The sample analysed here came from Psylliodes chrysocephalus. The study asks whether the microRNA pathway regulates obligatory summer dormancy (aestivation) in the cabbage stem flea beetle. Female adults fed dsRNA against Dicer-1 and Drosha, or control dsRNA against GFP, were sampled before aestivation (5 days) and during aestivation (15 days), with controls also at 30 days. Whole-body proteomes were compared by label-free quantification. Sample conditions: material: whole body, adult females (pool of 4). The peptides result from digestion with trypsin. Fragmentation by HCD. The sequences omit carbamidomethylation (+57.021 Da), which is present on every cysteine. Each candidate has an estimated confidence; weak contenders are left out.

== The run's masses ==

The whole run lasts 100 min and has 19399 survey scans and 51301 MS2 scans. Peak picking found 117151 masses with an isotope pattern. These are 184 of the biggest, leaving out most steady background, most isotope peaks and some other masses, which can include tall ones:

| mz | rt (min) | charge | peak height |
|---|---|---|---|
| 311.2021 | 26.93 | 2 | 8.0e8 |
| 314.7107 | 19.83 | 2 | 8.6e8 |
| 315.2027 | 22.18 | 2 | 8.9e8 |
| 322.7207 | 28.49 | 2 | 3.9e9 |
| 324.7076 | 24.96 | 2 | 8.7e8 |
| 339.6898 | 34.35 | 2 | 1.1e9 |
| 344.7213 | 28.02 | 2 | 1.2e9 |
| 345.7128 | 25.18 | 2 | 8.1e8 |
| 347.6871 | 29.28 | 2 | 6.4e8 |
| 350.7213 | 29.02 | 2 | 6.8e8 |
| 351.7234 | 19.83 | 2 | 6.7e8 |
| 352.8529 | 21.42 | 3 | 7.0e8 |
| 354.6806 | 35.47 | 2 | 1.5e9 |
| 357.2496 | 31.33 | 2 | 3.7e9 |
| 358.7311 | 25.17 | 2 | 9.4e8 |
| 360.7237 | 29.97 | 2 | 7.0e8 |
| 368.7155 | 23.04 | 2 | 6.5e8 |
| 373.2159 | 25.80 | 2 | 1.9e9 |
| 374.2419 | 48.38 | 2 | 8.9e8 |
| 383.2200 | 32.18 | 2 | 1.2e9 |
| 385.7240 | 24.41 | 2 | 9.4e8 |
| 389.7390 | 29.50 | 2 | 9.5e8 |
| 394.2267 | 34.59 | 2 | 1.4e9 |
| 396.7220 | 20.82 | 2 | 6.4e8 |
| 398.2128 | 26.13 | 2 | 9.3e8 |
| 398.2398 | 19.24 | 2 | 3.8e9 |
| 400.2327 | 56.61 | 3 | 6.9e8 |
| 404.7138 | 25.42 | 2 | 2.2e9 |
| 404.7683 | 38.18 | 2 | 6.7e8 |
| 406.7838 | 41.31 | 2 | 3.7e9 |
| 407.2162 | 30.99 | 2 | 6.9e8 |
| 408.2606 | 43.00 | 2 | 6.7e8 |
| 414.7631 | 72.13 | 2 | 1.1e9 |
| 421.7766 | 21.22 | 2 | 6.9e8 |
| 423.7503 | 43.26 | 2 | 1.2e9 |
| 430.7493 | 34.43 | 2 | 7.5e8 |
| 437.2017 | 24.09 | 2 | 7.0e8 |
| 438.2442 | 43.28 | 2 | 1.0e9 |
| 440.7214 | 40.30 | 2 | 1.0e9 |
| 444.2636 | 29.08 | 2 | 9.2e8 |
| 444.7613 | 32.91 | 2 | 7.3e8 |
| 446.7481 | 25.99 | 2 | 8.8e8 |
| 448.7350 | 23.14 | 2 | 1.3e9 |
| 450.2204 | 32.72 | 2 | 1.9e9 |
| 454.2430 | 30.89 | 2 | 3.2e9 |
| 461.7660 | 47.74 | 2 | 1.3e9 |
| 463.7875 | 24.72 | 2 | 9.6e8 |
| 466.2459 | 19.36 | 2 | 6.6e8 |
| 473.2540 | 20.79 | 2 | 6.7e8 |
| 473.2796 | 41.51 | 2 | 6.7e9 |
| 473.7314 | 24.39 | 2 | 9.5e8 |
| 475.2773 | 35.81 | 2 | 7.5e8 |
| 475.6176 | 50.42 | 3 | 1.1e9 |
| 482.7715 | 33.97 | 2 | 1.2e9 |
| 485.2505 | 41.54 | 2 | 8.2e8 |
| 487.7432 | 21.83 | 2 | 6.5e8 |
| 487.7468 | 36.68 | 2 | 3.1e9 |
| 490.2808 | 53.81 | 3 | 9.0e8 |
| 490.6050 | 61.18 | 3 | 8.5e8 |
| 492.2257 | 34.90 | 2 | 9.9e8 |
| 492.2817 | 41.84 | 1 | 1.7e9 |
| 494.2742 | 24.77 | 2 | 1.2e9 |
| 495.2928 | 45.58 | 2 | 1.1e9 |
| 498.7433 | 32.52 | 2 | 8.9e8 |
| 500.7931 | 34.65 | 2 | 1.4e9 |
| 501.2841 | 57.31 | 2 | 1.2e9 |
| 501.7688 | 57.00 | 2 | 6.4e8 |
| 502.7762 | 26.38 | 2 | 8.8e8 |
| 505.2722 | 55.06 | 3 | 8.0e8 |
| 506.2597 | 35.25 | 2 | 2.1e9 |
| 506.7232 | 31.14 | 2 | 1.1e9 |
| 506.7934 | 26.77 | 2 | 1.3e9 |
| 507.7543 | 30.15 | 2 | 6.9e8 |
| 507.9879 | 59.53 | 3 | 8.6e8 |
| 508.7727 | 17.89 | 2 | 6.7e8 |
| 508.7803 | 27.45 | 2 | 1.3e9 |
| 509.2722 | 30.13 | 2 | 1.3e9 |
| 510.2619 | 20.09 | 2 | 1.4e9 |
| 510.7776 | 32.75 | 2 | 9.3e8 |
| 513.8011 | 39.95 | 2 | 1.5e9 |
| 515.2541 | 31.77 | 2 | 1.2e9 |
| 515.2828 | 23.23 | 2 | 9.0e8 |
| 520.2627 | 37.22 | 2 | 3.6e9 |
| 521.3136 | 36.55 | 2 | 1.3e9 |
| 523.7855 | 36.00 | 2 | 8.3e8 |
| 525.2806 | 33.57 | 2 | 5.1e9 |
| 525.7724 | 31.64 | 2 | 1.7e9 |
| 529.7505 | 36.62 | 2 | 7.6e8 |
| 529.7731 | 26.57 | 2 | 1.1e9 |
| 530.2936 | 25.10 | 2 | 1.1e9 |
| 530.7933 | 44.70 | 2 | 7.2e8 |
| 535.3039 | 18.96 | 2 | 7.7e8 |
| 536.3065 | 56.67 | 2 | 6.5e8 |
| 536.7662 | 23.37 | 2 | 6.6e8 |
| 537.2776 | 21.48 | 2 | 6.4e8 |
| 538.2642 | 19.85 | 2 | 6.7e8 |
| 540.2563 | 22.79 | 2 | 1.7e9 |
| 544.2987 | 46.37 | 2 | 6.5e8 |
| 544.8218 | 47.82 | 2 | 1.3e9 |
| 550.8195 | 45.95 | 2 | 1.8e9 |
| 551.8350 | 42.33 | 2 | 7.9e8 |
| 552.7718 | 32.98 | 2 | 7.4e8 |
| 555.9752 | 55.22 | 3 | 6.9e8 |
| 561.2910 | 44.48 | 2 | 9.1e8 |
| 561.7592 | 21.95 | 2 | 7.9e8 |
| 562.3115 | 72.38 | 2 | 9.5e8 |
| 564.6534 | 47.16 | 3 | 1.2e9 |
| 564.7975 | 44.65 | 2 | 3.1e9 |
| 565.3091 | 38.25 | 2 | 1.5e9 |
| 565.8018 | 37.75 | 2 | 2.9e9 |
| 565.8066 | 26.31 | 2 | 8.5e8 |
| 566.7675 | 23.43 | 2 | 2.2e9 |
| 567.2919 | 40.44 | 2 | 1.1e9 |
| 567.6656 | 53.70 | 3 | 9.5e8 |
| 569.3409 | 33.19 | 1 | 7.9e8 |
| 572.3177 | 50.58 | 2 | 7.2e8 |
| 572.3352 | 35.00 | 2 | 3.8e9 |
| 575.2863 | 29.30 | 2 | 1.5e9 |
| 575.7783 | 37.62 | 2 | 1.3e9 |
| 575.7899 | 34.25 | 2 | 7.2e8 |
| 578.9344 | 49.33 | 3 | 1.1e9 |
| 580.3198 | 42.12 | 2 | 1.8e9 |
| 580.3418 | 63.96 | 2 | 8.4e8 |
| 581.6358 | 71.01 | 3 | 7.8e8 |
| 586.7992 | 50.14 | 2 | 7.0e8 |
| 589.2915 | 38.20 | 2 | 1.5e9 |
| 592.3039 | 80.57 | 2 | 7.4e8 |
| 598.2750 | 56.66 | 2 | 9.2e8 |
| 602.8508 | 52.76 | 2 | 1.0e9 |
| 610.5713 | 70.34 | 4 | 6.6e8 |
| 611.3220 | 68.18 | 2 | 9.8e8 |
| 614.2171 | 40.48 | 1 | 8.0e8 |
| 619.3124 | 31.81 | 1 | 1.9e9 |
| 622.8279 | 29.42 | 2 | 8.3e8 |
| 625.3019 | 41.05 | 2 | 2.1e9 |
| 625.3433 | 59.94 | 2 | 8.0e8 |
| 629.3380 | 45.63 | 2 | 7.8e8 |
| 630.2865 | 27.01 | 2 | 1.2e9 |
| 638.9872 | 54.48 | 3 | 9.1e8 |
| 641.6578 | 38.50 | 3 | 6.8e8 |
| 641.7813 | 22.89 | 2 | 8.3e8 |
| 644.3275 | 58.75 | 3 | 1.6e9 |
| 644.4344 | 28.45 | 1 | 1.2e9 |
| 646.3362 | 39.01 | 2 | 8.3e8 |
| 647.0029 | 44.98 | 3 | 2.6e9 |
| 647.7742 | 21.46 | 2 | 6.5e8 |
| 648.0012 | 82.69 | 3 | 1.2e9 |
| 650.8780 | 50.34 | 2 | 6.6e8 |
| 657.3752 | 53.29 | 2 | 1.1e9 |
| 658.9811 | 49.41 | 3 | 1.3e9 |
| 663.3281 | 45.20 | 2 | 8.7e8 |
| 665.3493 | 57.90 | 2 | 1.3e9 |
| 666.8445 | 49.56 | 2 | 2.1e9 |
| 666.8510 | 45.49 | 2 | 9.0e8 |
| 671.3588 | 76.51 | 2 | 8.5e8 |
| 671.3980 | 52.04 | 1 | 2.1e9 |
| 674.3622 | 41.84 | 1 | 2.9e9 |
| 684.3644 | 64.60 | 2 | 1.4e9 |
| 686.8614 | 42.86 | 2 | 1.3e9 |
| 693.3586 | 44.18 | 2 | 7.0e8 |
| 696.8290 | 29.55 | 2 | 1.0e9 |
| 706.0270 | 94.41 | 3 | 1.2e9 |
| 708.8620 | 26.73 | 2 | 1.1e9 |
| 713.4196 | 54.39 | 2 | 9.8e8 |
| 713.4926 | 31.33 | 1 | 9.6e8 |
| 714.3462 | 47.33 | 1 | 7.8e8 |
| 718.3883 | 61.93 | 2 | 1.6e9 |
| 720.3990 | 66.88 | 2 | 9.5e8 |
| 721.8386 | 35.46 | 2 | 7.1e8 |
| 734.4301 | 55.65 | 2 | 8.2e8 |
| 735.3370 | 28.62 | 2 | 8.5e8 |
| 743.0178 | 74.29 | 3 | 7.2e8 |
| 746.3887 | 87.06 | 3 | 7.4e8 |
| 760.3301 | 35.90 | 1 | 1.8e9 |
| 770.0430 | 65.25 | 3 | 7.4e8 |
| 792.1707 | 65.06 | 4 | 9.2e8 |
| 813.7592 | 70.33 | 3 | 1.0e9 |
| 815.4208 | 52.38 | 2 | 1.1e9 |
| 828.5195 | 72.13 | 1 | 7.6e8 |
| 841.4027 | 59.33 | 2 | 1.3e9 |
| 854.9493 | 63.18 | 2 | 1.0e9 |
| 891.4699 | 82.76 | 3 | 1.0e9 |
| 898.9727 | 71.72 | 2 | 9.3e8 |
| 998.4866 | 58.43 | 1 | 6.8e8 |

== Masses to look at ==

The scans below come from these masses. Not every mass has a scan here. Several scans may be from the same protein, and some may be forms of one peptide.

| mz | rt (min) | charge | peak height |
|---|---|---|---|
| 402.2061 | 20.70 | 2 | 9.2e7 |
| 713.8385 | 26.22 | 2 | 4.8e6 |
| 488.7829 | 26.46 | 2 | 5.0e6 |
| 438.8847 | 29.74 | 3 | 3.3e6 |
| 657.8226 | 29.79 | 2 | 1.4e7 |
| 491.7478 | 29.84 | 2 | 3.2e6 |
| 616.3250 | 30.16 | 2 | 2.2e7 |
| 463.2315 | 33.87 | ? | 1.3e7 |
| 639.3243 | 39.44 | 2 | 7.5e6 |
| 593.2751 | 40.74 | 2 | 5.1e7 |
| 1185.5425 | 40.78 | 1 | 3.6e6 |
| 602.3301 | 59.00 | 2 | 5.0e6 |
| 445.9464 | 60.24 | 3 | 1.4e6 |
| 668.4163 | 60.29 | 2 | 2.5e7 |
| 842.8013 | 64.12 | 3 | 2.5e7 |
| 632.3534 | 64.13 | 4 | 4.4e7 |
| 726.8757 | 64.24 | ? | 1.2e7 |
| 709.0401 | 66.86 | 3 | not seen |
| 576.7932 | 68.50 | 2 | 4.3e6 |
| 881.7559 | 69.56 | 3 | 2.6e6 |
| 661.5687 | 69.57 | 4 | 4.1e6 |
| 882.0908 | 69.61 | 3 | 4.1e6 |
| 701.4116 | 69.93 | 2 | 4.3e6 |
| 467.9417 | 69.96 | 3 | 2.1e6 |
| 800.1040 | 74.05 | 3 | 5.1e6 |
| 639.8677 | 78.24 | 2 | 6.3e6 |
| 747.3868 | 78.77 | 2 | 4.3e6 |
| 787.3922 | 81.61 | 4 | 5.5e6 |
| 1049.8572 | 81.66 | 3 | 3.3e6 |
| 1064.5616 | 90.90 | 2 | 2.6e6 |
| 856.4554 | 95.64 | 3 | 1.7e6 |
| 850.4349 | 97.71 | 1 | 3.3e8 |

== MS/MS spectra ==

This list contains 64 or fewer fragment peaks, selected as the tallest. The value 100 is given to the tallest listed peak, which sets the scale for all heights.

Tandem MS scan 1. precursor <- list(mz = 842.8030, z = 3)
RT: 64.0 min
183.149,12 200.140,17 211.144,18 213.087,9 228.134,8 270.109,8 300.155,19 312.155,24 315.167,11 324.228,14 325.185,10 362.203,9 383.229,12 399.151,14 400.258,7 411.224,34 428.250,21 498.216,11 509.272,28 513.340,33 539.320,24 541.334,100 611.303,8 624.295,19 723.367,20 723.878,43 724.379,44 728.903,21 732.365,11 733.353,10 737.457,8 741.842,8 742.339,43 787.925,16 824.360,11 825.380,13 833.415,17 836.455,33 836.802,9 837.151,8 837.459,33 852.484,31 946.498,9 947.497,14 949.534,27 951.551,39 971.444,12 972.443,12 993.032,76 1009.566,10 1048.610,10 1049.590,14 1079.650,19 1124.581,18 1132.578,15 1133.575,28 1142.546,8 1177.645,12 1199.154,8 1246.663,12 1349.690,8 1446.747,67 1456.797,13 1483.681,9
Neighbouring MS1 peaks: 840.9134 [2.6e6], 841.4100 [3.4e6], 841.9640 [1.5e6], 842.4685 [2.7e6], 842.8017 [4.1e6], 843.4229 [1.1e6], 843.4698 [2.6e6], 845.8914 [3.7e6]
Ions assigned: 362.203 = y4 | 509.272 = y5 | 624.295 = y6 | 723.367 = y7 | 836.455 = y8 | 949.534 = y9 | 1048.610 = y10 | 1177.645 = y11 | 1349.690 = y13 | 1446.747 = y14 | 723.878 = y14^2 | 787.925 = y15^2 | 837.459 = y16^2 | 993.032 = y19^2 | 1199.154 = y23^2 | 315.167 = b3 | 428.250 = b4 | 541.334 = b5 | 737.457 = b7 | 852.484 = b8 | 951.551 = b9 | 1079.650 = b10 | 411.224 = b4-NH3 | 400.258 = a4 | 513.340 = a5 | 183.149 = int IP-CO | 211.144 = int IP | 270.109 = int PGD | 300.155 = int GEL | 312.155 = int PVD | 324.228 = int LIP | 399.151 = int PGDE | 498.216 = int PGDEV | 539.320 = int PVDVK | 611.303 = int PGDEVI | 724.379 = y14^2 iso1
Suggested sequence: KGELIPVDVKPGDEVILVDFGGTK picked at isotope +1
Certainty: 99%
Close rivals: none
Source protein: 10 kDa heat shock protein, mitochondrial (PSYICH_LOCUS2391, A0A9P0CMZ6)

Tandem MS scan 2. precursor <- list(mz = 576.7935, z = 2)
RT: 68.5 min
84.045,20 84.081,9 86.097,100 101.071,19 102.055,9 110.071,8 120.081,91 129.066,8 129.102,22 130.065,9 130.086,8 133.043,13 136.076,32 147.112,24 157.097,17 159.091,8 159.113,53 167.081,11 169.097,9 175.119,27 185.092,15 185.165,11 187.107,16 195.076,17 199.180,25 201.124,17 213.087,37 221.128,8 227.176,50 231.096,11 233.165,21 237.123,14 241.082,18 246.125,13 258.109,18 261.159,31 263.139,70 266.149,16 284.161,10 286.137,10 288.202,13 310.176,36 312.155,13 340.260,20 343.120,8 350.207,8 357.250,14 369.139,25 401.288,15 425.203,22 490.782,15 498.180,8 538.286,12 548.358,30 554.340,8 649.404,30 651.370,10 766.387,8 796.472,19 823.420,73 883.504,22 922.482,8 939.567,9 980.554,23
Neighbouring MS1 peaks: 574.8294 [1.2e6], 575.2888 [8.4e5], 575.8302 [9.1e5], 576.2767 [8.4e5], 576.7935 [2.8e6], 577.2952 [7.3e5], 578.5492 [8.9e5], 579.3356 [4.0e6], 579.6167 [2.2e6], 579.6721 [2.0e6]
Ions assigned: 147.112 = y1 | 310.176 = y2 | 425.203 = y3 | 538.286 = y4 | 651.370 = y5 | 766.387 = y6 | 823.420 = y7 | 922.482 = y8 | 231.096 = b2 | 129.102 = y1-H2O | 130.086 = y1-NH3 | 213.087 = b2-H2O | 312.155 = b3-H2O | 286.137 = int GDI | 84.081 = Imm-K-NH3 | 86.097 = Imm-L/I | 136.076 = Imm-Y
Suggested sequence: [Acetyl]-TSVGDILDYK
Certainty: 99%
Close rivals: none
Source protein: J domain-containing protein (PSYICH_LOCUS1228, A0A9P0CF56)

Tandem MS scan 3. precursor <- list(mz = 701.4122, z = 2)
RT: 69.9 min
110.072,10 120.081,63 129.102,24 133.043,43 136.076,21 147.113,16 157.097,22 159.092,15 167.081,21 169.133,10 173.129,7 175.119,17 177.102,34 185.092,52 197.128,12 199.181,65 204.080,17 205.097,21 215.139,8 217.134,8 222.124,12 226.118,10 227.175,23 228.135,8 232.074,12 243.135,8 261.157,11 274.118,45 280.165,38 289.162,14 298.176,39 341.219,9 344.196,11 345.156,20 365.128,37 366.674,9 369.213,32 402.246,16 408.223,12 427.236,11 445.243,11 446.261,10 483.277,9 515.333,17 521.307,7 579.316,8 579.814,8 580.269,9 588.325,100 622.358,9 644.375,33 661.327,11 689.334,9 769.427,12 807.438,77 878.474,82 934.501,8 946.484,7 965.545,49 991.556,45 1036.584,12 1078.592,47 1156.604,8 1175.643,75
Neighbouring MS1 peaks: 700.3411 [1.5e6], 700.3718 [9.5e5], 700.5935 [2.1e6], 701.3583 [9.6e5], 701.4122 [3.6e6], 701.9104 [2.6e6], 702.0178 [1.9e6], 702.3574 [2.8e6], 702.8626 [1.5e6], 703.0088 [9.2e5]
Ions assigned: 175.119 = y1 | 289.162 = y2 | 402.246 = y3 | 515.333 = y4 | 644.375 = y5 | 807.438 = y6 | 878.474 = y7 | 991.556 = y8 | 1078.592 = y9 | 1175.643 = y10 | 588.325 = y10^2 | 227.175 = b2 | 579.316 = y10-H2O^2 | 579.814 = y10-NH3^2 | 199.181 = a2 | 157.097 = int PS-CO | 167.081 = int PS-H2O | 185.092 = int PS | 215.139 = int EI-CO | 228.135 = int LN | 243.135 = int EI | 280.165 = int LPS-H2O | 298.176 = int LPS | 341.219 = int ILN | 369.213 = int PSLA | 136.076 = Imm-Y
Suggested sequence: LLPSLAYEILNR
Certainty: 99%
Close rivals: none
Source protein: Phospholipid/glycerol acyltransferase domain-containing protein (PSYICH_LOCUS11406, A0A9P0D4U9)
Probable second peptide in the scan: GFCAPVFTIFNK [z=2] - 147.113 = y1 | 205.097 = b2 | 261.157 = y2 | 365.128 = b3 | 408.223 = y3 | 521.307 = y4 | 622.358 = y5 | 769.427 = y6 | 965.545 = y8 | 1036.584 = y9

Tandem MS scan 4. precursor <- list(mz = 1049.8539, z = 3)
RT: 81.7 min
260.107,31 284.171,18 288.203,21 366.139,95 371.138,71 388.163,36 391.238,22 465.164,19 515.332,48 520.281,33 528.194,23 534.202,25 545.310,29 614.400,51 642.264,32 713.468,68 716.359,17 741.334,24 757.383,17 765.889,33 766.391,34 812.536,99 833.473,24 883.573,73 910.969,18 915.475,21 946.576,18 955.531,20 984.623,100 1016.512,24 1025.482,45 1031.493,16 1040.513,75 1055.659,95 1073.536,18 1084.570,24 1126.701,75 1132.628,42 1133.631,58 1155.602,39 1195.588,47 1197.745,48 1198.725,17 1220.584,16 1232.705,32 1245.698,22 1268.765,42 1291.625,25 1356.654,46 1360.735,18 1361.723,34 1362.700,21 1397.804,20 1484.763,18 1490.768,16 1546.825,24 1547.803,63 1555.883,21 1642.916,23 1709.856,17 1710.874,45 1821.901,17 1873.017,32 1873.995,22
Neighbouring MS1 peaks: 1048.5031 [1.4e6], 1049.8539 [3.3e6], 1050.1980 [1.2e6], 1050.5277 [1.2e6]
Ions assigned: 284.171 = y2 | 955.531 = y9 | 1084.570 = y10 | 1155.602 = y11 | 1484.763 = y14 | 915.475 = b8 | 1016.512 = b9 | 1073.536 = b10 | 716.359 = b13^2 | 765.889 = b14^2 | 1031.493 = b19^2 | 757.383 = b14-NH3^2 | 766.391 = b14^2 iso1
Suggested sequence: KPGQNYNITGPFNVMSEIAEATSAILDHK picked at isotope +2
Certainty: 65%
Close rivals: KPGQNYNITGPFN[Deamidated]VMSEIAEATSAILDHK picked at isotope +1 (prob. 20%)
Deamidation and a 13C precursor both add about 1 Da.
Source protein: PAT complex subunit CCDC47 (PSYICH_LOCUS7233, A0A9P0CTK5)

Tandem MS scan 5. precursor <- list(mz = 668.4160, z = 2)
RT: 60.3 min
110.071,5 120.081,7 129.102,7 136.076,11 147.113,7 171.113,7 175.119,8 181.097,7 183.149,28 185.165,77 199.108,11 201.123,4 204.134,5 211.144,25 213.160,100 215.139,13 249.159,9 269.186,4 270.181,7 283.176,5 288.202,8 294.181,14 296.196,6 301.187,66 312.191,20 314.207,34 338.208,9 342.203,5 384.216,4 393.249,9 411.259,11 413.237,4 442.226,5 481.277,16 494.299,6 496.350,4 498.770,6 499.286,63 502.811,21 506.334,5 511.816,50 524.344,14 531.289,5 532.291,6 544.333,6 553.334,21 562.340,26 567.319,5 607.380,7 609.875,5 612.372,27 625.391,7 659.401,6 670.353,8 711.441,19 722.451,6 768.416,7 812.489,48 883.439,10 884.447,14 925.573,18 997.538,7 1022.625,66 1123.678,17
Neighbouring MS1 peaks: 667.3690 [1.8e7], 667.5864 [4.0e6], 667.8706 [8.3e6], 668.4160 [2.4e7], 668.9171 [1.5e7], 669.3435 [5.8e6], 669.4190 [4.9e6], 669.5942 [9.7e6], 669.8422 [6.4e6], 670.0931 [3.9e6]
Ions assigned: 147.113 = y1 | 204.134 = y2 | 301.187 = y3 | 499.286 = y5 | 612.372 = y6 | 711.441 = y7 | 812.489 = y8 | 925.573 = y9 | 1022.625 = y10 | 511.816 = y10^2 | 1123.678 = y11 | 562.340 = y11^2 | 213.160 = b2 | 314.207 = b3 | 411.259 = b4 | 524.344 = b5 | 625.391 = b6 | 129.102 = y1-H2O | 283.176 = y3-H2O | 481.277 = y5-H2O | 502.811 = y10-H2O^2 | 553.334 = y11-H2O^2 | 609.875 = y12-H2O^2 | 296.196 = b3-H2O | 393.249 = b4-H2O | 506.334 = b5-H2O | 607.380 = b6-H2O | 185.165 = a2 | 496.350 = a5 | 171.113 = int TP-CO | 181.097 = int TP-H2O | 183.149 = int PL-CO | 199.108 = int TP | 201.123 = int TV | 211.144 = int PL | 215.139 = int LT | 294.181 = int LTP-H2O | 312.191 = int LTP | 413.237 = int TPLT
Suggested sequence: VLTPLTVLPTPGK
Certainty: 99%
Close rivals: none
Source protein: VOC domain-containing protein (PSYICH_LOCUS11463, A0A9P0D3L7)

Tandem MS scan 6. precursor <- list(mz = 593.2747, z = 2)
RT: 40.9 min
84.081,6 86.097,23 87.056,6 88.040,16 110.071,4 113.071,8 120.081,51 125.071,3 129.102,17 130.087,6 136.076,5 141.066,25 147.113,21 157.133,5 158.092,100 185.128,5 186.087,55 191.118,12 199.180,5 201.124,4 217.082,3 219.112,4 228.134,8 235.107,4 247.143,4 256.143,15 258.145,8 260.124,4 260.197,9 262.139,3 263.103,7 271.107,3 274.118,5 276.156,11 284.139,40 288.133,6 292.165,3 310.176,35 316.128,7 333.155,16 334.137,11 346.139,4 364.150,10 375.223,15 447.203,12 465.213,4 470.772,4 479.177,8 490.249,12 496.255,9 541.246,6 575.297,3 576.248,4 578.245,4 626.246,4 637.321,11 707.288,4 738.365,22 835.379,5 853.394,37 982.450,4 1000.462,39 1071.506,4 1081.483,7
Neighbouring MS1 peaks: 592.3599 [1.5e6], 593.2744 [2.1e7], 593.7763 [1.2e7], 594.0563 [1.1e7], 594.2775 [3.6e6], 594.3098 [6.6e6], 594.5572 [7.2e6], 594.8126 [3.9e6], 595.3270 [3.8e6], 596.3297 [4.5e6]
Ions assigned: 147.113 = y1 | 276.156 = y2 | 375.223 = y3 | 490.249 = y4 | 637.321 = y5 | 738.365 = y6 | 853.394 = y7 | 1000.462 = y8 | 1071.506 = y9 | 186.087 = b2 | 333.155 = b3 | 129.102 = y1-H2O | 130.087 = y1-NH3 | 258.145 = y2-H2O | 835.379 = y7-H2O | 982.450 = y8-H2O | 316.128 = b3-NH3 | 87.056 = a1 | 158.092 = a2 | 191.118 = int AF-CO | 217.082 = int DT | 219.112 = int AF | 235.107 = int FD-CO | 263.103 = int FD | 334.137 = int AFD | 346.139 = int FDT-H2O | 364.150 = int FDT | 479.177 = int DTFD | 84.081 = Imm-K-NH3 | 88.040 = Imm-D | 120.081 = Imm-F
Suggested sequence: NAFDTFDVEK
Certainty: 99%
Close rivals: none
Source protein: EF-hand domain-containing protein (PSYICH_LOCUS11548, A0A9P0D238)

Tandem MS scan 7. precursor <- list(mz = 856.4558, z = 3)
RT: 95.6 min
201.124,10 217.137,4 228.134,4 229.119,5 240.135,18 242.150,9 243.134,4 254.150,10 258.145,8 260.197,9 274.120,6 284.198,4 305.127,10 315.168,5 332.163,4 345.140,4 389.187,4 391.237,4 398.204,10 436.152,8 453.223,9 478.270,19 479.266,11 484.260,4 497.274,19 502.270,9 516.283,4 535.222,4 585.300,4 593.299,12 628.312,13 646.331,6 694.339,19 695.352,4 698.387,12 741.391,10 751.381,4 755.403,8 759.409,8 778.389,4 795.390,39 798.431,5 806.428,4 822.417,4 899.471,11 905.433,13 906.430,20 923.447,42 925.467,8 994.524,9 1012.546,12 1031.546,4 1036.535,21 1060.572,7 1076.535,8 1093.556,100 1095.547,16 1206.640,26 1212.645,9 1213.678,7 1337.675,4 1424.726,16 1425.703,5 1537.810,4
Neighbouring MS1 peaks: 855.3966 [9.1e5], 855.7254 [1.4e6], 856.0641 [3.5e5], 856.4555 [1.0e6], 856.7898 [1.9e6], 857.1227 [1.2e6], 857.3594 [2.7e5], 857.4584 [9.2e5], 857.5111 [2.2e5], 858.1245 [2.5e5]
Ions assigned: 260.197 = y2 | 391.237 = y3 | 478.270 = y4 | 593.299 = y5 | 694.339 = y6 | 795.390 = y7 | 398.204 = y7^2 | 923.447 = y8 | 1036.535 = y9 | 1093.556 = y10 | 1206.640 = y11 | 1337.675 = y12 | 1424.726 = y13 | 1537.810 = y14 | 258.145 = b3 | 315.168 = b4 | 646.331 = b7 | 759.409 = b8 | 389.187 = y7-H2O^2 | 905.433 = y8-H2O | 906.430 = y8-NH3 | 453.223 = y8-H2O^2 | 1076.535 = y10-NH3 | 240.135 = b3-H2O | 497.274 = b6-H2O | 628.312 = b7-H2O | 741.391 = b8-H2O | 798.431 = b9-H2O | 899.471 = b10-H2O | 1012.546 = b11-H2O | 1212.645 = b13-H2O | 201.124 = int SI | 242.150 = int IQ | 284.198 = int LGI | 332.163 = int TVM
Suggested sequence: GSIGTVMIGTILSMLGIQTTDSMLK
Certainty: 99%
Close rivals: none
Source protein: EF-hand domain-containing protein (PSYICH_LOCUS11548, A0A9P0D238)

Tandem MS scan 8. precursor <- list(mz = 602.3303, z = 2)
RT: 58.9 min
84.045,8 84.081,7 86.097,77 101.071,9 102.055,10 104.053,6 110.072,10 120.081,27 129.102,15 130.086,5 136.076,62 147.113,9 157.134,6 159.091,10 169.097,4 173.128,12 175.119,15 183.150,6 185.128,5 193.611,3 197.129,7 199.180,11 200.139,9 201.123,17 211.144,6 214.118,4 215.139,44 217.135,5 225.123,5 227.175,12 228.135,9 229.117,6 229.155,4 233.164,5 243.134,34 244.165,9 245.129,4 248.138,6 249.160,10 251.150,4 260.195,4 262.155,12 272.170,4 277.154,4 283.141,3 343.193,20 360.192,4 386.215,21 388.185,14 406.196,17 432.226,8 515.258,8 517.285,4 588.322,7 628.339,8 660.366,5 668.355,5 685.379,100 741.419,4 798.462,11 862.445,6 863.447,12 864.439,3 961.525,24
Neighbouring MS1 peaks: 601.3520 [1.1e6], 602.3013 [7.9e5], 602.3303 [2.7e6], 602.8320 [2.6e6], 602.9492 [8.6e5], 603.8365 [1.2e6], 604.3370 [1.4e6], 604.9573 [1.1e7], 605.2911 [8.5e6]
Ions assigned: 175.119 = y1 | 517.285 = y4 | 588.322 = y5 | 685.379 = y6 | 343.193 = y6^2 | 798.462 = y7 | 961.525 = y8 | 243.134 = b2 | 406.196 = b3 | 668.355 = y6-NH3 | 225.123 = b2-H2O | 388.185 = b3-H2O | 102.055 = a1 | 215.139 = a2 | 169.097 = int PA | 183.150 = int LP-CO | 211.144 = int LP | 228.135 = int AGV | 249.160 = int IY-CO | 277.154 = int IY | 84.045 = Imm-E-H2O | 86.097 = Imm-L/I | 136.076 = Imm-Y | 159.091 = Imm-W
Suggested sequence: EIYLPAGVWR
Certainty: 95%
Close rivals: none
Source protein: Myogenesis-regulating glycosidase (PSYICH_LOCUS13, A0A9P0G4G5)

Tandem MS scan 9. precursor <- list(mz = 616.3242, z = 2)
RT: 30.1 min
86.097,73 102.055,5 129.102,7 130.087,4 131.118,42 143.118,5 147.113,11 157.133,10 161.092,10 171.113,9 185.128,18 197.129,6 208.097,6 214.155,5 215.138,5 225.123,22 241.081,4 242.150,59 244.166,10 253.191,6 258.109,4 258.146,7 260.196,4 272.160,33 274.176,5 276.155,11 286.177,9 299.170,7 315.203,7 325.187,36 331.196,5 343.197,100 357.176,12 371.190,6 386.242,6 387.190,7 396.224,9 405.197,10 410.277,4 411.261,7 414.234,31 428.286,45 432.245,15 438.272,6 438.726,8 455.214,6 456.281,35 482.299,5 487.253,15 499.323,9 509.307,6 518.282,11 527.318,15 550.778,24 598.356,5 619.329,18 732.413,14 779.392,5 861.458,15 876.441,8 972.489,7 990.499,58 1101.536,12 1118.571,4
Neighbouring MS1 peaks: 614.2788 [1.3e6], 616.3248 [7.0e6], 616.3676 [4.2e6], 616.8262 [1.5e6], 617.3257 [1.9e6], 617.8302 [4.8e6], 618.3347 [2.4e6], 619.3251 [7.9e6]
Ions assigned: 147.113 = y1 | 276.155 = y2 | 405.197 = y3 | 518.282 = y4 | 619.329 = y5 | 732.413 = y6 | 861.458 = y7 | 990.499 = y8 | 242.150 = b2 | 371.190 = b3 | 129.102 = y1-H2O | 130.087 = y1-NH3 | 258.146 = y2-H2O | 387.190 = y3-H2O | 972.489 = y8-H2O | 1101.536 = y9-NH3 | 550.778 = y9-H2O^2 | 225.123 = b2-NH3 | 214.155 = a2 | 343.197 = a3 | 197.129 = int LT-H2O | 215.138 = int LT | 258.109 = int QE | 86.097 = Imm-L/I | 102.055 = Imm-E
Suggested sequence: LQEELTLEEK
Certainty: 99%
Close rivals: none
Source protein: Endoplasmic reticulum transmembrane protein (PSYICH_LOCUS13685, A0A9P0D318)

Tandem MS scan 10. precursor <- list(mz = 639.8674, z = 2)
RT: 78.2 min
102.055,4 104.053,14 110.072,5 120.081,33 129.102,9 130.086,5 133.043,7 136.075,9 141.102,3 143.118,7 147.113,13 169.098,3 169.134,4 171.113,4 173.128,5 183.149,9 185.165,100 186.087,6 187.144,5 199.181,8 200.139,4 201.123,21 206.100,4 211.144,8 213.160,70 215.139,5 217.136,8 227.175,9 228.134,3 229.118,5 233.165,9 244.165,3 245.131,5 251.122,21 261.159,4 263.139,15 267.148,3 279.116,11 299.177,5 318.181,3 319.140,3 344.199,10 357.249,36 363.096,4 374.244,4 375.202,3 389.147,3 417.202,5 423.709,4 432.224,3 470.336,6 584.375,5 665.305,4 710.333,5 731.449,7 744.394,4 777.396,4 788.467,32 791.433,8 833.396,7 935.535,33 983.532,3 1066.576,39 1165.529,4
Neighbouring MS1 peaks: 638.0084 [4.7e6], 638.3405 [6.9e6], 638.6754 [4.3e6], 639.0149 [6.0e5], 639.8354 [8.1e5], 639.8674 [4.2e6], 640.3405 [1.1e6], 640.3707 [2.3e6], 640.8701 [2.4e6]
Ions assigned: 147.113 = y1 | 357.249 = y3 | 470.336 = y4 | 584.375 = y5 | 731.449 = y6 | 788.467 = y7 | 935.535 = y8 | 1066.576 = y9 | 213.160 = b2 | 344.199 = b3 | 129.102 = y1-H2O | 130.086 = y1-NH3 | 185.165 = a2 | 183.149 = int LP-CO | 200.139 = int NL-CO | 211.144 = int LP | 217.136 = int IM-CO | 228.134 = int NL | 245.131 = int IM | 251.122 = int MF-CO | 279.116 = int MF | 319.140 = int GFN | 375.202 = int FNL | 432.224 = int GFNL | 104.053 = Imm-M | 120.081 = Imm-F
Suggested sequence: VIMFGFNLPIK
Certainty: 99%
Close rivals: none
Source protein: PAT complex subunit CCDC47 (PSYICH_LOCUS7233, A0A9P0CTK5)

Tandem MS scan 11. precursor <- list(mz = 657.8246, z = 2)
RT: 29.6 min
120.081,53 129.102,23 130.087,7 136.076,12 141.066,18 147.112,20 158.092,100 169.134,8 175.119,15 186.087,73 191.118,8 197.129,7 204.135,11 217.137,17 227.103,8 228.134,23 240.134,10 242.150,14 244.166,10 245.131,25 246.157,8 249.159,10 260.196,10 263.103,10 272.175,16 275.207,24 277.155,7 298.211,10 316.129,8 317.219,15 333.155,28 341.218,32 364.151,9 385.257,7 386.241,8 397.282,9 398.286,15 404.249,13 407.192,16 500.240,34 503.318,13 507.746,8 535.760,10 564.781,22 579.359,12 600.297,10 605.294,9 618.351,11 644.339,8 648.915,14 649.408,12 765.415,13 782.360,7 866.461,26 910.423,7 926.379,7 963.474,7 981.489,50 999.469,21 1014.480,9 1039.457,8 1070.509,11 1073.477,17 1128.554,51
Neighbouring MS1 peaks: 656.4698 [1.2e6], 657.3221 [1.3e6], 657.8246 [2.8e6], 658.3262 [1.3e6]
Ions assigned: 147.112 = y1 | 275.207 = y2 | 404.249 = y3 | 503.318 = y4 | 618.351 = y5 | 765.415 = y6 | 866.461 = y7 | 981.489 = y8 | 1128.554 = y9 | 564.781 = y9^2 | 600.297 = y10^2 | 186.087 = b2 | 333.155 = b3 | 129.102 = y1-H2O | 130.087 = y1-NH3 | 386.241 = y3-H2O | 963.474 = y8-H2O | 316.129 = b3-NH3 | 158.092 = a2 | 263.103 = int FD | 364.151 = int FDT | 120.081 = Imm-F
Suggested sequence: NAFDTFDVEKK picked at isotope +1
Certainty: 99%
Close rivals: none
Source protein: EF-hand domain-containing protein (PSYICH_LOCUS11548, A0A9P0D238)

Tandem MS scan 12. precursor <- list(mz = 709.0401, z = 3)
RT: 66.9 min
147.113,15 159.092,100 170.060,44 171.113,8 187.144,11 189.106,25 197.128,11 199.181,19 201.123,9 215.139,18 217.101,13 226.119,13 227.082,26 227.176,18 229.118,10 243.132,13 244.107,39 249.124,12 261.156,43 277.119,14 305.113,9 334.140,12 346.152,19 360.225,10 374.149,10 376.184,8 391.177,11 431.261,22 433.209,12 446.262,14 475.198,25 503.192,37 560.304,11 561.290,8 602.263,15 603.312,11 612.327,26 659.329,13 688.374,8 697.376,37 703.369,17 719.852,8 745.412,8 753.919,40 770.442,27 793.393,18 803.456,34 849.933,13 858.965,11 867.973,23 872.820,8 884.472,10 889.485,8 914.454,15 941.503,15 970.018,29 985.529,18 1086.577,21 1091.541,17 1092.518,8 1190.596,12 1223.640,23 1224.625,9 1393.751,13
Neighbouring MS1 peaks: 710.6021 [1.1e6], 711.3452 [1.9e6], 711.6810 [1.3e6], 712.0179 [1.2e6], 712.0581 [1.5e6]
Ions assigned: 147.113 = y1 | 261.156 = y2 | 360.225 = y3 | 431.261 = y4 | 560.304 = y5 | 770.442 = y7 | 985.529 = y9 | 1086.577 = y10 | 1223.640 = y11 | 612.327 = y11^2 | 1393.751 = y13 | 697.376 = y13^2 | 753.919 = y14^2 | 803.456 = y15^2 | 867.973 = y16^2 | 941.503 = y17^2 | 970.018 = y18^2 | 244.107 = b2 | 391.177 = b3 | 603.312 = y11-H2O^2 | 688.374 = y13-H2O^2 | 745.412 = y14-NH3^2 | 858.965 = y16-H2O^2 | 703.369 = precursor-NH3^3 | 171.113 = int IG | 201.123 = int EV-CO | 215.139 = int LE-CO | 229.118 = int EV | 243.132 = int LE | 249.124 = int FE-CO | 277.119 = int FE | 334.140 = int GFE | 376.184 = int FEV | 433.209 = int GFEV | 159.092 = Imm-W
Suggested sequence: WGFEVIGIHTTNPLEAVNK
Certainty: 99%
Close rivals: none
Source protein: dipeptidase E (PSYICH_LOCUS7391, A0A9P0GC91)

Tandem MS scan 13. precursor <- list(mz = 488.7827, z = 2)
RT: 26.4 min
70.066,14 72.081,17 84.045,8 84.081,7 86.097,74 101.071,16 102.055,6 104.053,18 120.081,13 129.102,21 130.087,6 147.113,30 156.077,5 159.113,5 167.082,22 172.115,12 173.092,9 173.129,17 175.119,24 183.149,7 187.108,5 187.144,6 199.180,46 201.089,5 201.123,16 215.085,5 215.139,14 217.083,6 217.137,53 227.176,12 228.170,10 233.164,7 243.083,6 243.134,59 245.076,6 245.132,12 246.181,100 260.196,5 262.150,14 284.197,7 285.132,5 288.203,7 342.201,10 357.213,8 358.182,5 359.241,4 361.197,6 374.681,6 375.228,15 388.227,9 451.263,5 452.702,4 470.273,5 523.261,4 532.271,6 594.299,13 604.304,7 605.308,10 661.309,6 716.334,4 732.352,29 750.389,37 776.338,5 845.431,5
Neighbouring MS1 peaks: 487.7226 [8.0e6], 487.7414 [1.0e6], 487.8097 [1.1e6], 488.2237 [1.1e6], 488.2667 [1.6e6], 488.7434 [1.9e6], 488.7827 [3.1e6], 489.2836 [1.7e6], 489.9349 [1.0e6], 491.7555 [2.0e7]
Ions assigned: 175.119 = y1 | 523.261 = y4 | 594.299 = y5 | 750.389 = y7 | 227.176 = b2 | 284.197 = b3 | 199.180 = a2 | 72.081 = Imm-V | 86.097 = Imm-L/I
Suggested sequence: IIGVAANYR
Certainty: 75%
Close rivals: none
Source protein: oxaloacetate tautomerase (PSYICH_LOCUS383, A0A9P0G7P6), if the peptide is right

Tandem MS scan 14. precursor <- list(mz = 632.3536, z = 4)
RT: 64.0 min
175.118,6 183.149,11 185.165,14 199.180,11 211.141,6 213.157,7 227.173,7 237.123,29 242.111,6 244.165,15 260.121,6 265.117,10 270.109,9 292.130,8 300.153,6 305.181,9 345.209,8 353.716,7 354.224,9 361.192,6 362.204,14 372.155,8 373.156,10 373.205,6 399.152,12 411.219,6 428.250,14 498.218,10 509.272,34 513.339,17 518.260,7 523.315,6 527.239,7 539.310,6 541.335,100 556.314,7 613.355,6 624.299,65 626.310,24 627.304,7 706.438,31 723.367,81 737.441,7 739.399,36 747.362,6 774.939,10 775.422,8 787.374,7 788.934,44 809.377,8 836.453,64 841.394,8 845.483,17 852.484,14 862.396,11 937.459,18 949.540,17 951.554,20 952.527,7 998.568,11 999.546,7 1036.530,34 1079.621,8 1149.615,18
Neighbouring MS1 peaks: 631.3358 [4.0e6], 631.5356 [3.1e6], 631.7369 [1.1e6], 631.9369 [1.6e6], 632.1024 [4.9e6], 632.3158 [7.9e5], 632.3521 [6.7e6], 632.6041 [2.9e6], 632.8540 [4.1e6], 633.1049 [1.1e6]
Ions assigned: 305.181 = y3 | 362.204 = y4 | 509.272 = y5 | 624.299 = y6 | 723.367 = y7 | 836.453 = y8 | 949.540 = y9 | 428.250 = b4 | 541.335 = b5 | 852.484 = b8 | 951.554 = b9 | 739.399 = b14^2 | 788.934 = b15^2 | 845.483 = b16^2 | 513.339 = a5 | 270.109 = int PGD | 399.152 = int PGDE | 498.218 = int PGDEV
Suggested sequence: KGELIPVDVKPGDEVILVDFGGTK picked at isotope +1
Certainty: 99%
Close rivals: none
Source protein: 10 kDa heat shock protein, mitochondrial (PSYICH_LOCUS2391, A0A9P0CMZ6)

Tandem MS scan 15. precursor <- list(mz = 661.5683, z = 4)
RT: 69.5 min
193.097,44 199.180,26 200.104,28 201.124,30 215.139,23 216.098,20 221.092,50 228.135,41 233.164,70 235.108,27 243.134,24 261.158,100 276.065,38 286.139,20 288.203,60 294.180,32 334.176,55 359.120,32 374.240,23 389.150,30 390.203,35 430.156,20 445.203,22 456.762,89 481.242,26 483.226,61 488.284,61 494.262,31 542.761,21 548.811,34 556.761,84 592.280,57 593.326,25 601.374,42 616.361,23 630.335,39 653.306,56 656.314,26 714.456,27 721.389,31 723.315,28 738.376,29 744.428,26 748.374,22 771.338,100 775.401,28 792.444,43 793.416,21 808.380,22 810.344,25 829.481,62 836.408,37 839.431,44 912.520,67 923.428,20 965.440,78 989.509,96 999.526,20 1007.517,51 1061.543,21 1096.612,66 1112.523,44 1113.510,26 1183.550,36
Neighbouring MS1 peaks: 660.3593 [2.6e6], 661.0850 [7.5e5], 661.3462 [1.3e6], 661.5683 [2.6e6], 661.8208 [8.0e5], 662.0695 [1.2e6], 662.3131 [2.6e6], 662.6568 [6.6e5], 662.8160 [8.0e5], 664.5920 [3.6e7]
Ions assigned: 261.158 = y2 | 374.240 = y3 | 488.284 = y4 | 601.374 = y5 | 714.456 = y6 | 829.481 = y7 | 989.509 = y8 | 723.315 = b6 | 836.408 = b7 | 965.440 = b8 | 483.226 = b8^2 | 1112.523 = b9 | 556.761 = b9^2 | 1183.550 = b10 | 592.280 = b10^2 | 656.314 = b11^2 | 771.338 = b13^2 | 359.120 = int QDD | 389.150 = int DIC | 390.203 = int LEF | 430.156 = int AQDD
Suggested sequence: VHGHEYLEFAQDDICDLLNLNK
Certainty: 99%
Close rivals: none
Source protein: dipeptidase E (PSYICH_LOCUS7391, A0A9P0GC91)

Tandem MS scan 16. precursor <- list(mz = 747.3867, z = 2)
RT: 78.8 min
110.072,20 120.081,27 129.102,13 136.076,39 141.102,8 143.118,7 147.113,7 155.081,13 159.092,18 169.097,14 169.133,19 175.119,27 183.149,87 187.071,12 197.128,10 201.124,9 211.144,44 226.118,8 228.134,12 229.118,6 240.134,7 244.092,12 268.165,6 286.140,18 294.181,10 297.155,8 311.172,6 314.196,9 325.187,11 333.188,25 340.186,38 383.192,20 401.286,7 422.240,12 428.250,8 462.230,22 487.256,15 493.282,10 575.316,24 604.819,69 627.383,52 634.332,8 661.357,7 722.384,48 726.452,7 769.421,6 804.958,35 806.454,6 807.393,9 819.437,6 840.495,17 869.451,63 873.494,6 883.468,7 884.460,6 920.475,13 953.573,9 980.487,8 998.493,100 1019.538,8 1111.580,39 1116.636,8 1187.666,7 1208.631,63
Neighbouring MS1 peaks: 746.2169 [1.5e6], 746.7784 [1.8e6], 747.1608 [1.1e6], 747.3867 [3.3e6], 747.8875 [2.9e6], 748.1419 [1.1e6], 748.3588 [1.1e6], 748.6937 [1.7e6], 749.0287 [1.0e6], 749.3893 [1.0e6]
Ions assigned: 175.119 = y1 | 333.188 = y3 | 462.230 = y4 | 575.316 = y5 | 722.384 = y6 | 869.451 = y7 | 998.493 = y8 | 1111.580 = y9 | 1208.631 = y10 | 604.819 = y10^2 | 661.357 = y11^2 | 286.140 = b3 | 383.192 = b4 | 980.487 = y8-H2O | 183.149 = int LP-CO | 187.071 = int EG | 201.124 = int DL-CO | 211.144 = int LP | 229.118 = int DL | 340.186 = int PIE | 487.256 = int PIEF | 120.081 = Imm-F
Suggested sequence: GDLPIEFFIEGTR
Certainty: 99%
Close rivals: none
Source protein: Phospholipid/glycerol acyltransferase domain-containing protein (PSYICH_LOCUS11406, A0A9P0D4U9)

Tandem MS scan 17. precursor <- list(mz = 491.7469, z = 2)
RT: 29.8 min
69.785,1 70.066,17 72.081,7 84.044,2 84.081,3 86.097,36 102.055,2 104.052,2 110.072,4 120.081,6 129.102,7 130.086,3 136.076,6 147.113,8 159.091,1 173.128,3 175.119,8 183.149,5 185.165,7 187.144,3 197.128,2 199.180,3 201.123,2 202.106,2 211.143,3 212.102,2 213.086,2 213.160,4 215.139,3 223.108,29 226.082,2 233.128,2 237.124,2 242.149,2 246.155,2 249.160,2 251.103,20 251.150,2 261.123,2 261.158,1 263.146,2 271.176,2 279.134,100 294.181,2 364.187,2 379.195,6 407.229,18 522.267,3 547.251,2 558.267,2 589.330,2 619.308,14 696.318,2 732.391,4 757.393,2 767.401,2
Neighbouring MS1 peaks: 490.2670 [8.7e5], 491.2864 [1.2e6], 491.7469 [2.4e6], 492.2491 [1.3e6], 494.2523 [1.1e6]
Ions assigned: 147.113 = y1 | 407.229 = y3 | 619.308 = y5 | 732.391 = y6 | 251.103 = b2 | 364.187 = b3 | 129.102 = y1-H2O | 130.086 = y1-NH3 | 223.108 = a2 | 183.149 = int IP-CO | 211.143 = int IP | 213.086 = int PD | 233.128 = int PY-CO | 261.123 = int PY | 70.066 = Imm-P | 84.081 = Imm-K-NH3 | 86.097 = Imm-L/I | 136.076 = Imm-Y
Suggested sequence: SYIPDPYK
Certainty: 95%
Close rivals: none
Source protein: oxaloacetate tautomerase (PSYICH_LOCUS383, A0A9P0G7P6)

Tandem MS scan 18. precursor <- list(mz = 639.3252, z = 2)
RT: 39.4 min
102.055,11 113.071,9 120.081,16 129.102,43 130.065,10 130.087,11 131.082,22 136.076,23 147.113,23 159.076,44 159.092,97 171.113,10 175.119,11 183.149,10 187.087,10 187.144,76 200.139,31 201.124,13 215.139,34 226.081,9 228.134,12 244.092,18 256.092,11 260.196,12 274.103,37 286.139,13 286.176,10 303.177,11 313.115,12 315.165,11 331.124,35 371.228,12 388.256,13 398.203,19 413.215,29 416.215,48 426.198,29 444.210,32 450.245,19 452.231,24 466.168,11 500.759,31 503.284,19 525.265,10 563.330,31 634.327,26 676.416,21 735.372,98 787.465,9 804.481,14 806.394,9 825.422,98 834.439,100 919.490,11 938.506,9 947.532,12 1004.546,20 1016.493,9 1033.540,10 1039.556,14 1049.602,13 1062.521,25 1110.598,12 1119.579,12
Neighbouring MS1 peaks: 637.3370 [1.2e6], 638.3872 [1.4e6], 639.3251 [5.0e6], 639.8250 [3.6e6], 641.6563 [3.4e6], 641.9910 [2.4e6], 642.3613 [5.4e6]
Ions assigned: 147.113 = y1 | 260.196 = y2 | 388.256 = y3 | 503.284 = y4 | 634.327 = y5 | 735.372 = y6 | 834.439 = y7 | 947.532 = y8 | 1004.546 = y9 | 1119.579 = y10 | 159.076 = b2 | 274.103 = b3 | 331.124 = b4 | 444.210 = b5 | 129.102 = y1-H2O | 130.087 = y1-NH3 | 371.228 = y3-NH3 | 256.092 = b3-H2O | 313.115 = b4-H2O | 426.198 = b5-H2O | 525.265 = b6-H2O | 131.082 = a2 | 416.215 = a5 | 286.139 = int DGL
Suggested sequence: TGDGLVTMDQLK
Certainty: 99%
Close rivals: none
Source protein: EF-hand domain-containing protein (PSYICH_LOCUS6850, A0A9P0CST4)
Probable second peptide in the scan: GTWSDAGMATIPSHDITR [z=3] - 175.119 = y1 | 825.422 = y7 | 938.506 = y8 | 1039.556 = y9 | 1110.598 = y10

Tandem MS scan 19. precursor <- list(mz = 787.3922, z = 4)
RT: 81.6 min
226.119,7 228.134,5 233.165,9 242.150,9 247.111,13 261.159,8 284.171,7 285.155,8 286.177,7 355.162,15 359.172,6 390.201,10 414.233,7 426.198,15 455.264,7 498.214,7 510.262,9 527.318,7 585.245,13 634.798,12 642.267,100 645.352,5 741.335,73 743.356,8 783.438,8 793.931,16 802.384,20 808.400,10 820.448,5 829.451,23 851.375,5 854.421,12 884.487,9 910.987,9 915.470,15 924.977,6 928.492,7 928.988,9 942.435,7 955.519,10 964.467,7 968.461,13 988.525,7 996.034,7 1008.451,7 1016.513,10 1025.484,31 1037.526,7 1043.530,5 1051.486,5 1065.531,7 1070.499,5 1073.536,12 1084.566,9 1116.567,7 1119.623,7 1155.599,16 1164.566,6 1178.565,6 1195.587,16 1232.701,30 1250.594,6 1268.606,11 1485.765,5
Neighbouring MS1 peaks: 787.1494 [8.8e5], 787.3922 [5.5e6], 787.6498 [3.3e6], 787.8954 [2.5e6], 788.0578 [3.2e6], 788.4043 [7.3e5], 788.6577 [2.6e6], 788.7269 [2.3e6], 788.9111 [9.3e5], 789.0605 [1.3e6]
Ions assigned: 284.171 = y2 | 783.438 = y7 | 884.487 = y8 | 955.519 = y9 | 1084.566 = y10 | 1155.599 = y11 | 808.400 = y15^2 | 802.384 = b7 | 915.470 = b8 | 1016.513 = b9 | 1073.536 = b10 | 1164.566 = y22-NH3^2 | 988.525 = a9
Suggested sequence: KPGQNYNITGPFN[Deamidated]VMSEIAEATSAILDHK
Certainty: 65%
Close rivals: KPGQNYNITGPFNVMSEIAEATSAILDHK picked at isotope +1 (prob. 25%)
Deamidation and a 13C precursor both add about 1 Da.
Source protein: PAT complex subunit CCDC47 (PSYICH_LOCUS7233, A0A9P0CTK5)

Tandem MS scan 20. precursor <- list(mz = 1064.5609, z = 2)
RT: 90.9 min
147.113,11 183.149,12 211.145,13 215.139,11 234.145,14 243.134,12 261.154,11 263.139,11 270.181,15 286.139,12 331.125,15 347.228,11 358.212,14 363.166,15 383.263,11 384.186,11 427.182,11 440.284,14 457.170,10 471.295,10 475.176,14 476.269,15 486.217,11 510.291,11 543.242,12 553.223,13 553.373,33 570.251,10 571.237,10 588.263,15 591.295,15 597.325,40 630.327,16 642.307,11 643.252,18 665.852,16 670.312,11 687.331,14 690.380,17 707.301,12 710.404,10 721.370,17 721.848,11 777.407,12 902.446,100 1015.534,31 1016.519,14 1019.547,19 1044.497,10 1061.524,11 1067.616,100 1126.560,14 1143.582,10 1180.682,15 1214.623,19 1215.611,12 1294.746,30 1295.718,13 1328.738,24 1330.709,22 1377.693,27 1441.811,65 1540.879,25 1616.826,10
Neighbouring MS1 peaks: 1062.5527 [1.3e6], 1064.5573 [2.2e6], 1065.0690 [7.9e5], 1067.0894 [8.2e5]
Ions assigned: 147.113 = y1 | 234.145 = y2 | 347.228 = y3 | 510.291 = y4 | 597.325 = y5 | 710.404 = y6 | 1067.616 = y9 | 1180.682 = y10 | 1294.746 = y11 | 1441.811 = y12 | 1540.879 = y13 | 475.176 = b5 | 588.263 = b6 | 687.331 = b7 | 1061.524 = b10 | 457.170 = b5-H2O | 570.251 = b6-H2O | 571.237 = b6-NH3 | 670.312 = b7-NH3 | 1044.497 = b10-NH3 | 331.125 = int TND | 358.212 = int IPF | 471.295 = int IPFL
Suggested sequence: GSTNDLVFNIPFLISYISK
Certainty: 90%
Close rivals: none
Source protein: oxaloacetate tautomerase (PSYICH_LOCUS383, A0A9P0G7P6)

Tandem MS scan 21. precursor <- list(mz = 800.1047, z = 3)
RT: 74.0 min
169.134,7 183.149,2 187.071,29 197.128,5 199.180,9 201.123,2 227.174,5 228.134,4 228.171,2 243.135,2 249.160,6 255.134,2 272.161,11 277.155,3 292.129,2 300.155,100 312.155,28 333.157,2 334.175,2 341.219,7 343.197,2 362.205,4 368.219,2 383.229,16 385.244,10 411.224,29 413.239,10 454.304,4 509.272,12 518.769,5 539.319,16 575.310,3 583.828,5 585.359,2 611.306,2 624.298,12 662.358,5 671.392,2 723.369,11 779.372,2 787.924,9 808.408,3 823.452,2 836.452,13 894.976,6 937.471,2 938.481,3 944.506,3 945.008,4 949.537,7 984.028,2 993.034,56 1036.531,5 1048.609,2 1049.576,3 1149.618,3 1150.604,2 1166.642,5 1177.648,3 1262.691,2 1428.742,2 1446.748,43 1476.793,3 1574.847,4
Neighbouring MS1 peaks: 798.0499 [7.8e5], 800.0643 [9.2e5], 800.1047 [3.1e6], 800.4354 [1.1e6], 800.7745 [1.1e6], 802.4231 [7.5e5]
Ions assigned: 362.205 = y4 | 509.272 = y5 | 624.298 = y6 | 723.369 = y7 | 836.452 = y8 | 949.537 = y9 | 1177.648 = y11 | 1446.748 = y14 | 1574.847 = y15 | 787.924 = y15^2 | 894.976 = y17^2 | 944.506 = y18^2 | 993.034 = y19^2 | 1049.576 = y20^2 | 187.071 = b2 | 300.155 = b3 | 413.239 = b4 | 823.452 = b8 | 1048.609 = b10 | 1428.742 = y14-H2O | 984.028 = y19-H2O^2 | 272.161 = a3 | 385.244 = a4 | 169.134 = int PV-CO | 197.128 = int PV | 199.180 = int LI-CO | 227.174 = int LI | 228.171 = int VK | 243.135 = int EL | 312.155 = int PVD | 343.197 = int DVK | 411.224 = int PVDV | 539.319 = int PVDVK | 611.306 = int PGDEVI | 945.008 = y18^2 iso1
Suggested sequence: GELIPVDVKPGDEVILVDFGGTK picked at isotope +1
Certainty: 99%
Close rivals: none
Source protein: 10 kDa heat shock protein, mitochondrial (PSYICH_LOCUS2391, A0A9P0CMZ6)

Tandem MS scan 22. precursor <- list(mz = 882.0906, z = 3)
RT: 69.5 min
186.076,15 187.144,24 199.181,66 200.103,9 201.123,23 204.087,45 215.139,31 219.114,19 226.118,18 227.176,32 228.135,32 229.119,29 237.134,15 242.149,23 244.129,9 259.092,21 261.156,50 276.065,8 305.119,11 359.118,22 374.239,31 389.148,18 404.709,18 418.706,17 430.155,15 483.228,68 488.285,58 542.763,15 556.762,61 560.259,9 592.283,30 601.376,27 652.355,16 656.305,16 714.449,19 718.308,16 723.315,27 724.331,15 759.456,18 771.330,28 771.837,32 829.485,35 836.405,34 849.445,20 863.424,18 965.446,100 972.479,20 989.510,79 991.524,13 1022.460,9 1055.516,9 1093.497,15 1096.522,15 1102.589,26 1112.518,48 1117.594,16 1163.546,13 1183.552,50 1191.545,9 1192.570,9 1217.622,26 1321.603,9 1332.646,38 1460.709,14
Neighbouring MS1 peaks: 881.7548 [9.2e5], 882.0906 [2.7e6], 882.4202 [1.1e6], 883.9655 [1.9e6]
Ions assigned: 261.156 = y2 | 374.239 = y3 | 488.285 = y4 | 601.376 = y5 | 714.449 = y6 | 829.485 = y7 | 989.510 = y8 | 1102.589 = y9 | 1217.622 = y10 | 1332.646 = y11 | 1460.709 = y12 | 237.134 = b2 | 560.259 = b5 | 723.315 = b6 | 836.405 = b7 | 418.706 = b7^2 | 965.446 = b8 | 483.228 = b8^2 | 1112.518 = b9 | 556.762 = b9^2 | 1183.552 = b10 | 592.283 = b10^2 | 656.305 = b11^2 | 771.330 = b13^2 | 244.129 = y2-NH3 | 972.479 = y8-NH3 | 199.181 = int LL-CO | 200.103 = int AQ | 201.123 = int DI-CO | 219.114 = int FA | 227.176 = int LL | 228.135 = int LN | 229.119 = int DI | 276.065 = int CD | 359.118 = int QDD | 389.148 = int DIC | 430.155 = int AQDD | 771.837 = b13^2 iso1
Suggested sequence: VHGHEYLEFAQDDICDLLNLNK picked at isotope +1
Certainty: 99%
Close rivals: none
Source protein: dipeptidase E (PSYICH_LOCUS7391, A0A9P0GC91)

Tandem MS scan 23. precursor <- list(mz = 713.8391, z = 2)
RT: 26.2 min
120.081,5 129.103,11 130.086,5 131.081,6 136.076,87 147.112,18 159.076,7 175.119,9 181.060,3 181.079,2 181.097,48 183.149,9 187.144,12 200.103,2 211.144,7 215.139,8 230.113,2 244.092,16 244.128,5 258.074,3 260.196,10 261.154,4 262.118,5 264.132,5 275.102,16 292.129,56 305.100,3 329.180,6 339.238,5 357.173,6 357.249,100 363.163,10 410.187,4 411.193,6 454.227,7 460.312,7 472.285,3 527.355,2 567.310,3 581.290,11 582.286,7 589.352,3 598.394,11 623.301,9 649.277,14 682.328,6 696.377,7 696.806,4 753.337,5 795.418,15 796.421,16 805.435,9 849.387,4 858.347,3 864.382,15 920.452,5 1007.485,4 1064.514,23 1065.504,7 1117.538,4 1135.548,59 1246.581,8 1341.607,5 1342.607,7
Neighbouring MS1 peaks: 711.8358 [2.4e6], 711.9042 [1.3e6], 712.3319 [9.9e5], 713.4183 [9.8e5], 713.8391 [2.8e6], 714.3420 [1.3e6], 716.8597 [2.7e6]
Ions assigned: 147.112 = y1 | 260.196 = y2 | 460.312 = y4 | 589.352 = y5 | 805.435 = y7 | 920.452 = y8 | 1007.485 = y9 | 1064.514 = y10 | 1135.548 = y11 | 292.129 = b2 | 363.163 = b3 | 129.103 = y1-H2O | 130.086 = y1-NH3 | 1117.538 = y11-H2O | 1246.581 = y12-NH3 | 623.301 = y12-H2O^2 | 275.102 = b2-NH3 | 264.132 = a2 | 200.103 = int QA | 136.076 = Imm-Y
Suggested sequence: YQAGSDSEESILK
Certainty: 99%
Close rivals: none
Source protein: EF-hand domain-containing protein (PSYICH_LOCUS6850, A0A9P0CST4)

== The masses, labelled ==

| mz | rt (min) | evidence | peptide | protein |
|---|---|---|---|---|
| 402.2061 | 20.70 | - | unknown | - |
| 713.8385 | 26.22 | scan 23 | YQAGSDSEESILK | EF-hand domain-containing protein (A0A9P0CST4) |
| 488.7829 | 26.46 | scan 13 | IIGVAANYR (uncertain) | oxaloacetate tautomerase (A0A9P0G7P6), if the peptide is right |
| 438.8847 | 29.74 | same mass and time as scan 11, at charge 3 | NAFDTFDVEKK picked at isotope +1 | EF-hand domain-containing protein (A0A9P0D238) |
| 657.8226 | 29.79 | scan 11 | NAFDTFDVEKK picked at isotope +1 | EF-hand domain-containing protein (A0A9P0D238) |
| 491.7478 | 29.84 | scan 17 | SYIPDPYK | oxaloacetate tautomerase (A0A9P0G7P6) |
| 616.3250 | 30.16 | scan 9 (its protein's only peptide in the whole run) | LQEELTLEEK | Endoplasmic reticulum transmembrane protein (A0A9P0D318) (rests on one peptide) |
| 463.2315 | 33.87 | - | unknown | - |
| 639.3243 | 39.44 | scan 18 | TGDGLVTMDQLK | EF-hand domain-containing protein (A0A9P0CST4) |
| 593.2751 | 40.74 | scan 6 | NAFDTFDVEK | EF-hand domain-containing protein (A0A9P0D238) |
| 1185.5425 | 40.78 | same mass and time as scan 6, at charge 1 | NAFDTFDVEK | EF-hand domain-containing protein (A0A9P0D238) |
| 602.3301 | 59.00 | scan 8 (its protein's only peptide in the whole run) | EIYLPAGVWR | Myogenesis-regulating glycosidase (A0A9P0G4G5) (rests on one peptide) |
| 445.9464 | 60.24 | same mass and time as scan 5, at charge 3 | VLTPLTVLPTPGK | VOC domain-containing protein (A0A9P0D3L7) |
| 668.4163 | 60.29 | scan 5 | VLTPLTVLPTPGK | VOC domain-containing protein (A0A9P0D3L7) |
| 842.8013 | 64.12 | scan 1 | KGELIPVDVKPGDEVILVDFGGTK picked at isotope +1 | 10 kDa heat shock protein, mitochondrial (A0A9P0CMZ6) |
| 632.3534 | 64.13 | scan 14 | KGELIPVDVKPGDEVILVDFGGTK picked at isotope +1 | 10 kDa heat shock protein, mitochondrial (A0A9P0CMZ6) |
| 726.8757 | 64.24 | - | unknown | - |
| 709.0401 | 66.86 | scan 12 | WGFEVIGIHTTNPLEAVNK | dipeptidase E (A0A9P0GC91) |
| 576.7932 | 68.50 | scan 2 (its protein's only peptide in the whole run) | [Acetyl]-TSVGDILDYK | J domain-containing protein (A0A9P0CF56) (rests on one peptide) |
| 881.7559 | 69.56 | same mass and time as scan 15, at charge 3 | VHGHEYLEFAQDDICDLLNLNK | dipeptidase E (A0A9P0GC91) |
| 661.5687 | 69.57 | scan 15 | VHGHEYLEFAQDDICDLLNLNK | dipeptidase E (A0A9P0GC91) |
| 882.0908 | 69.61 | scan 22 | VHGHEYLEFAQDDICDLLNLNK picked at isotope +1 | dipeptidase E (A0A9P0GC91) |
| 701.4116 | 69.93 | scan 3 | LLPSLAYEILNR | Phospholipid/glycerol acyltransferase domain-containing protein (A0A9P0D4U9) |
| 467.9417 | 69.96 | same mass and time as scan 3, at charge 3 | LLPSLAYEILNR | Phospholipid/glycerol acyltransferase domain-containing protein (A0A9P0D4U9) |
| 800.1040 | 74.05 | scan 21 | GELIPVDVKPGDEVILVDFGGTK picked at isotope +1 | 10 kDa heat shock protein, mitochondrial (A0A9P0CMZ6) |
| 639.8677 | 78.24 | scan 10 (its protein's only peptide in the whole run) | VIMFGFNLPIK | PAT complex subunit CCDC47 (A0A9P0CTK5) (rests on one peptide) |
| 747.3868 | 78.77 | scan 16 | GDLPIEFFIEGTR | Phospholipid/glycerol acyltransferase domain-containing protein (A0A9P0D4U9) |
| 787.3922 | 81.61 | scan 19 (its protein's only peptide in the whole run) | KPGQNYNITGPFN[Deamidated]VMSEIAEATSAILDHK (uncertain) | PAT complex subunit CCDC47 (A0A9P0CTK5) (rests on one peptide) |
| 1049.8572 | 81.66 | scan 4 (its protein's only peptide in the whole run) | KPGQNYNITGPFNVMSEIAEATSAILDHK picked at isotope +2 (uncertain) | PAT complex subunit CCDC47 (A0A9P0CTK5) (rests on one peptide) |
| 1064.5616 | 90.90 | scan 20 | GSTNDLVFNIPFLISYISK | oxaloacetate tautomerase (A0A9P0G7P6) |
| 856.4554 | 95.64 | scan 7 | GSIGTVMIGTILSMLGIQTTDSMLK | EF-hand domain-containing protein (A0A9P0D238) |
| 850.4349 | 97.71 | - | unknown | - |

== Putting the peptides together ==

- Scans 1, 14 and 21: 2 peptides of 10 kDa heat shock protein, mitochondrial (PSYICH_LOCUS2391, A0A9P0CMZ6). These scans cover residues 63-86 of its 109 residues.
- Scans 3 and 16: 2 peptides of Phospholipid/glycerol acyltransferase domain-containing protein (PSYICH_LOCUS11406, A0A9P0D4U9). These scans cover residues 209-221 and 339-350 of its 675 residues.
- Scans 4, 10 and 19: 2 peptides of PAT complex subunit CCDC47 (PSYICH_LOCUS7233, A0A9P0CTK5). These scans cover residues 271-299 and 340-350 of its 462 residues.
- Scans 6, 7 and 11: 3 peptides of EF-hand domain-containing protein (PSYICH_LOCUS11548, A0A9P0D238). These scans cover residues 17-52 of its 131 residues.
- Scans 12, 15 and 22: 2 peptides of dipeptidase E (PSYICH_LOCUS7391, A0A9P0GC91). These scans cover residues 27-48 and 76-94 of its 253 residues.
- Scans 17 and 20: 2 peptides of oxaloacetate tautomerase (PSYICH_LOCUS383, A0A9P0G7P6). These scans cover residues 131-138 and 153-171 of its 216 residues. Scan 13 may belong here too.
- Scans 18 and 23: 2 peptides of EF-hand domain-containing protein (PSYICH_LOCUS6850, A0A9P0CST4). These scans cover residues 140-151 and 162-174 of its 222 residues.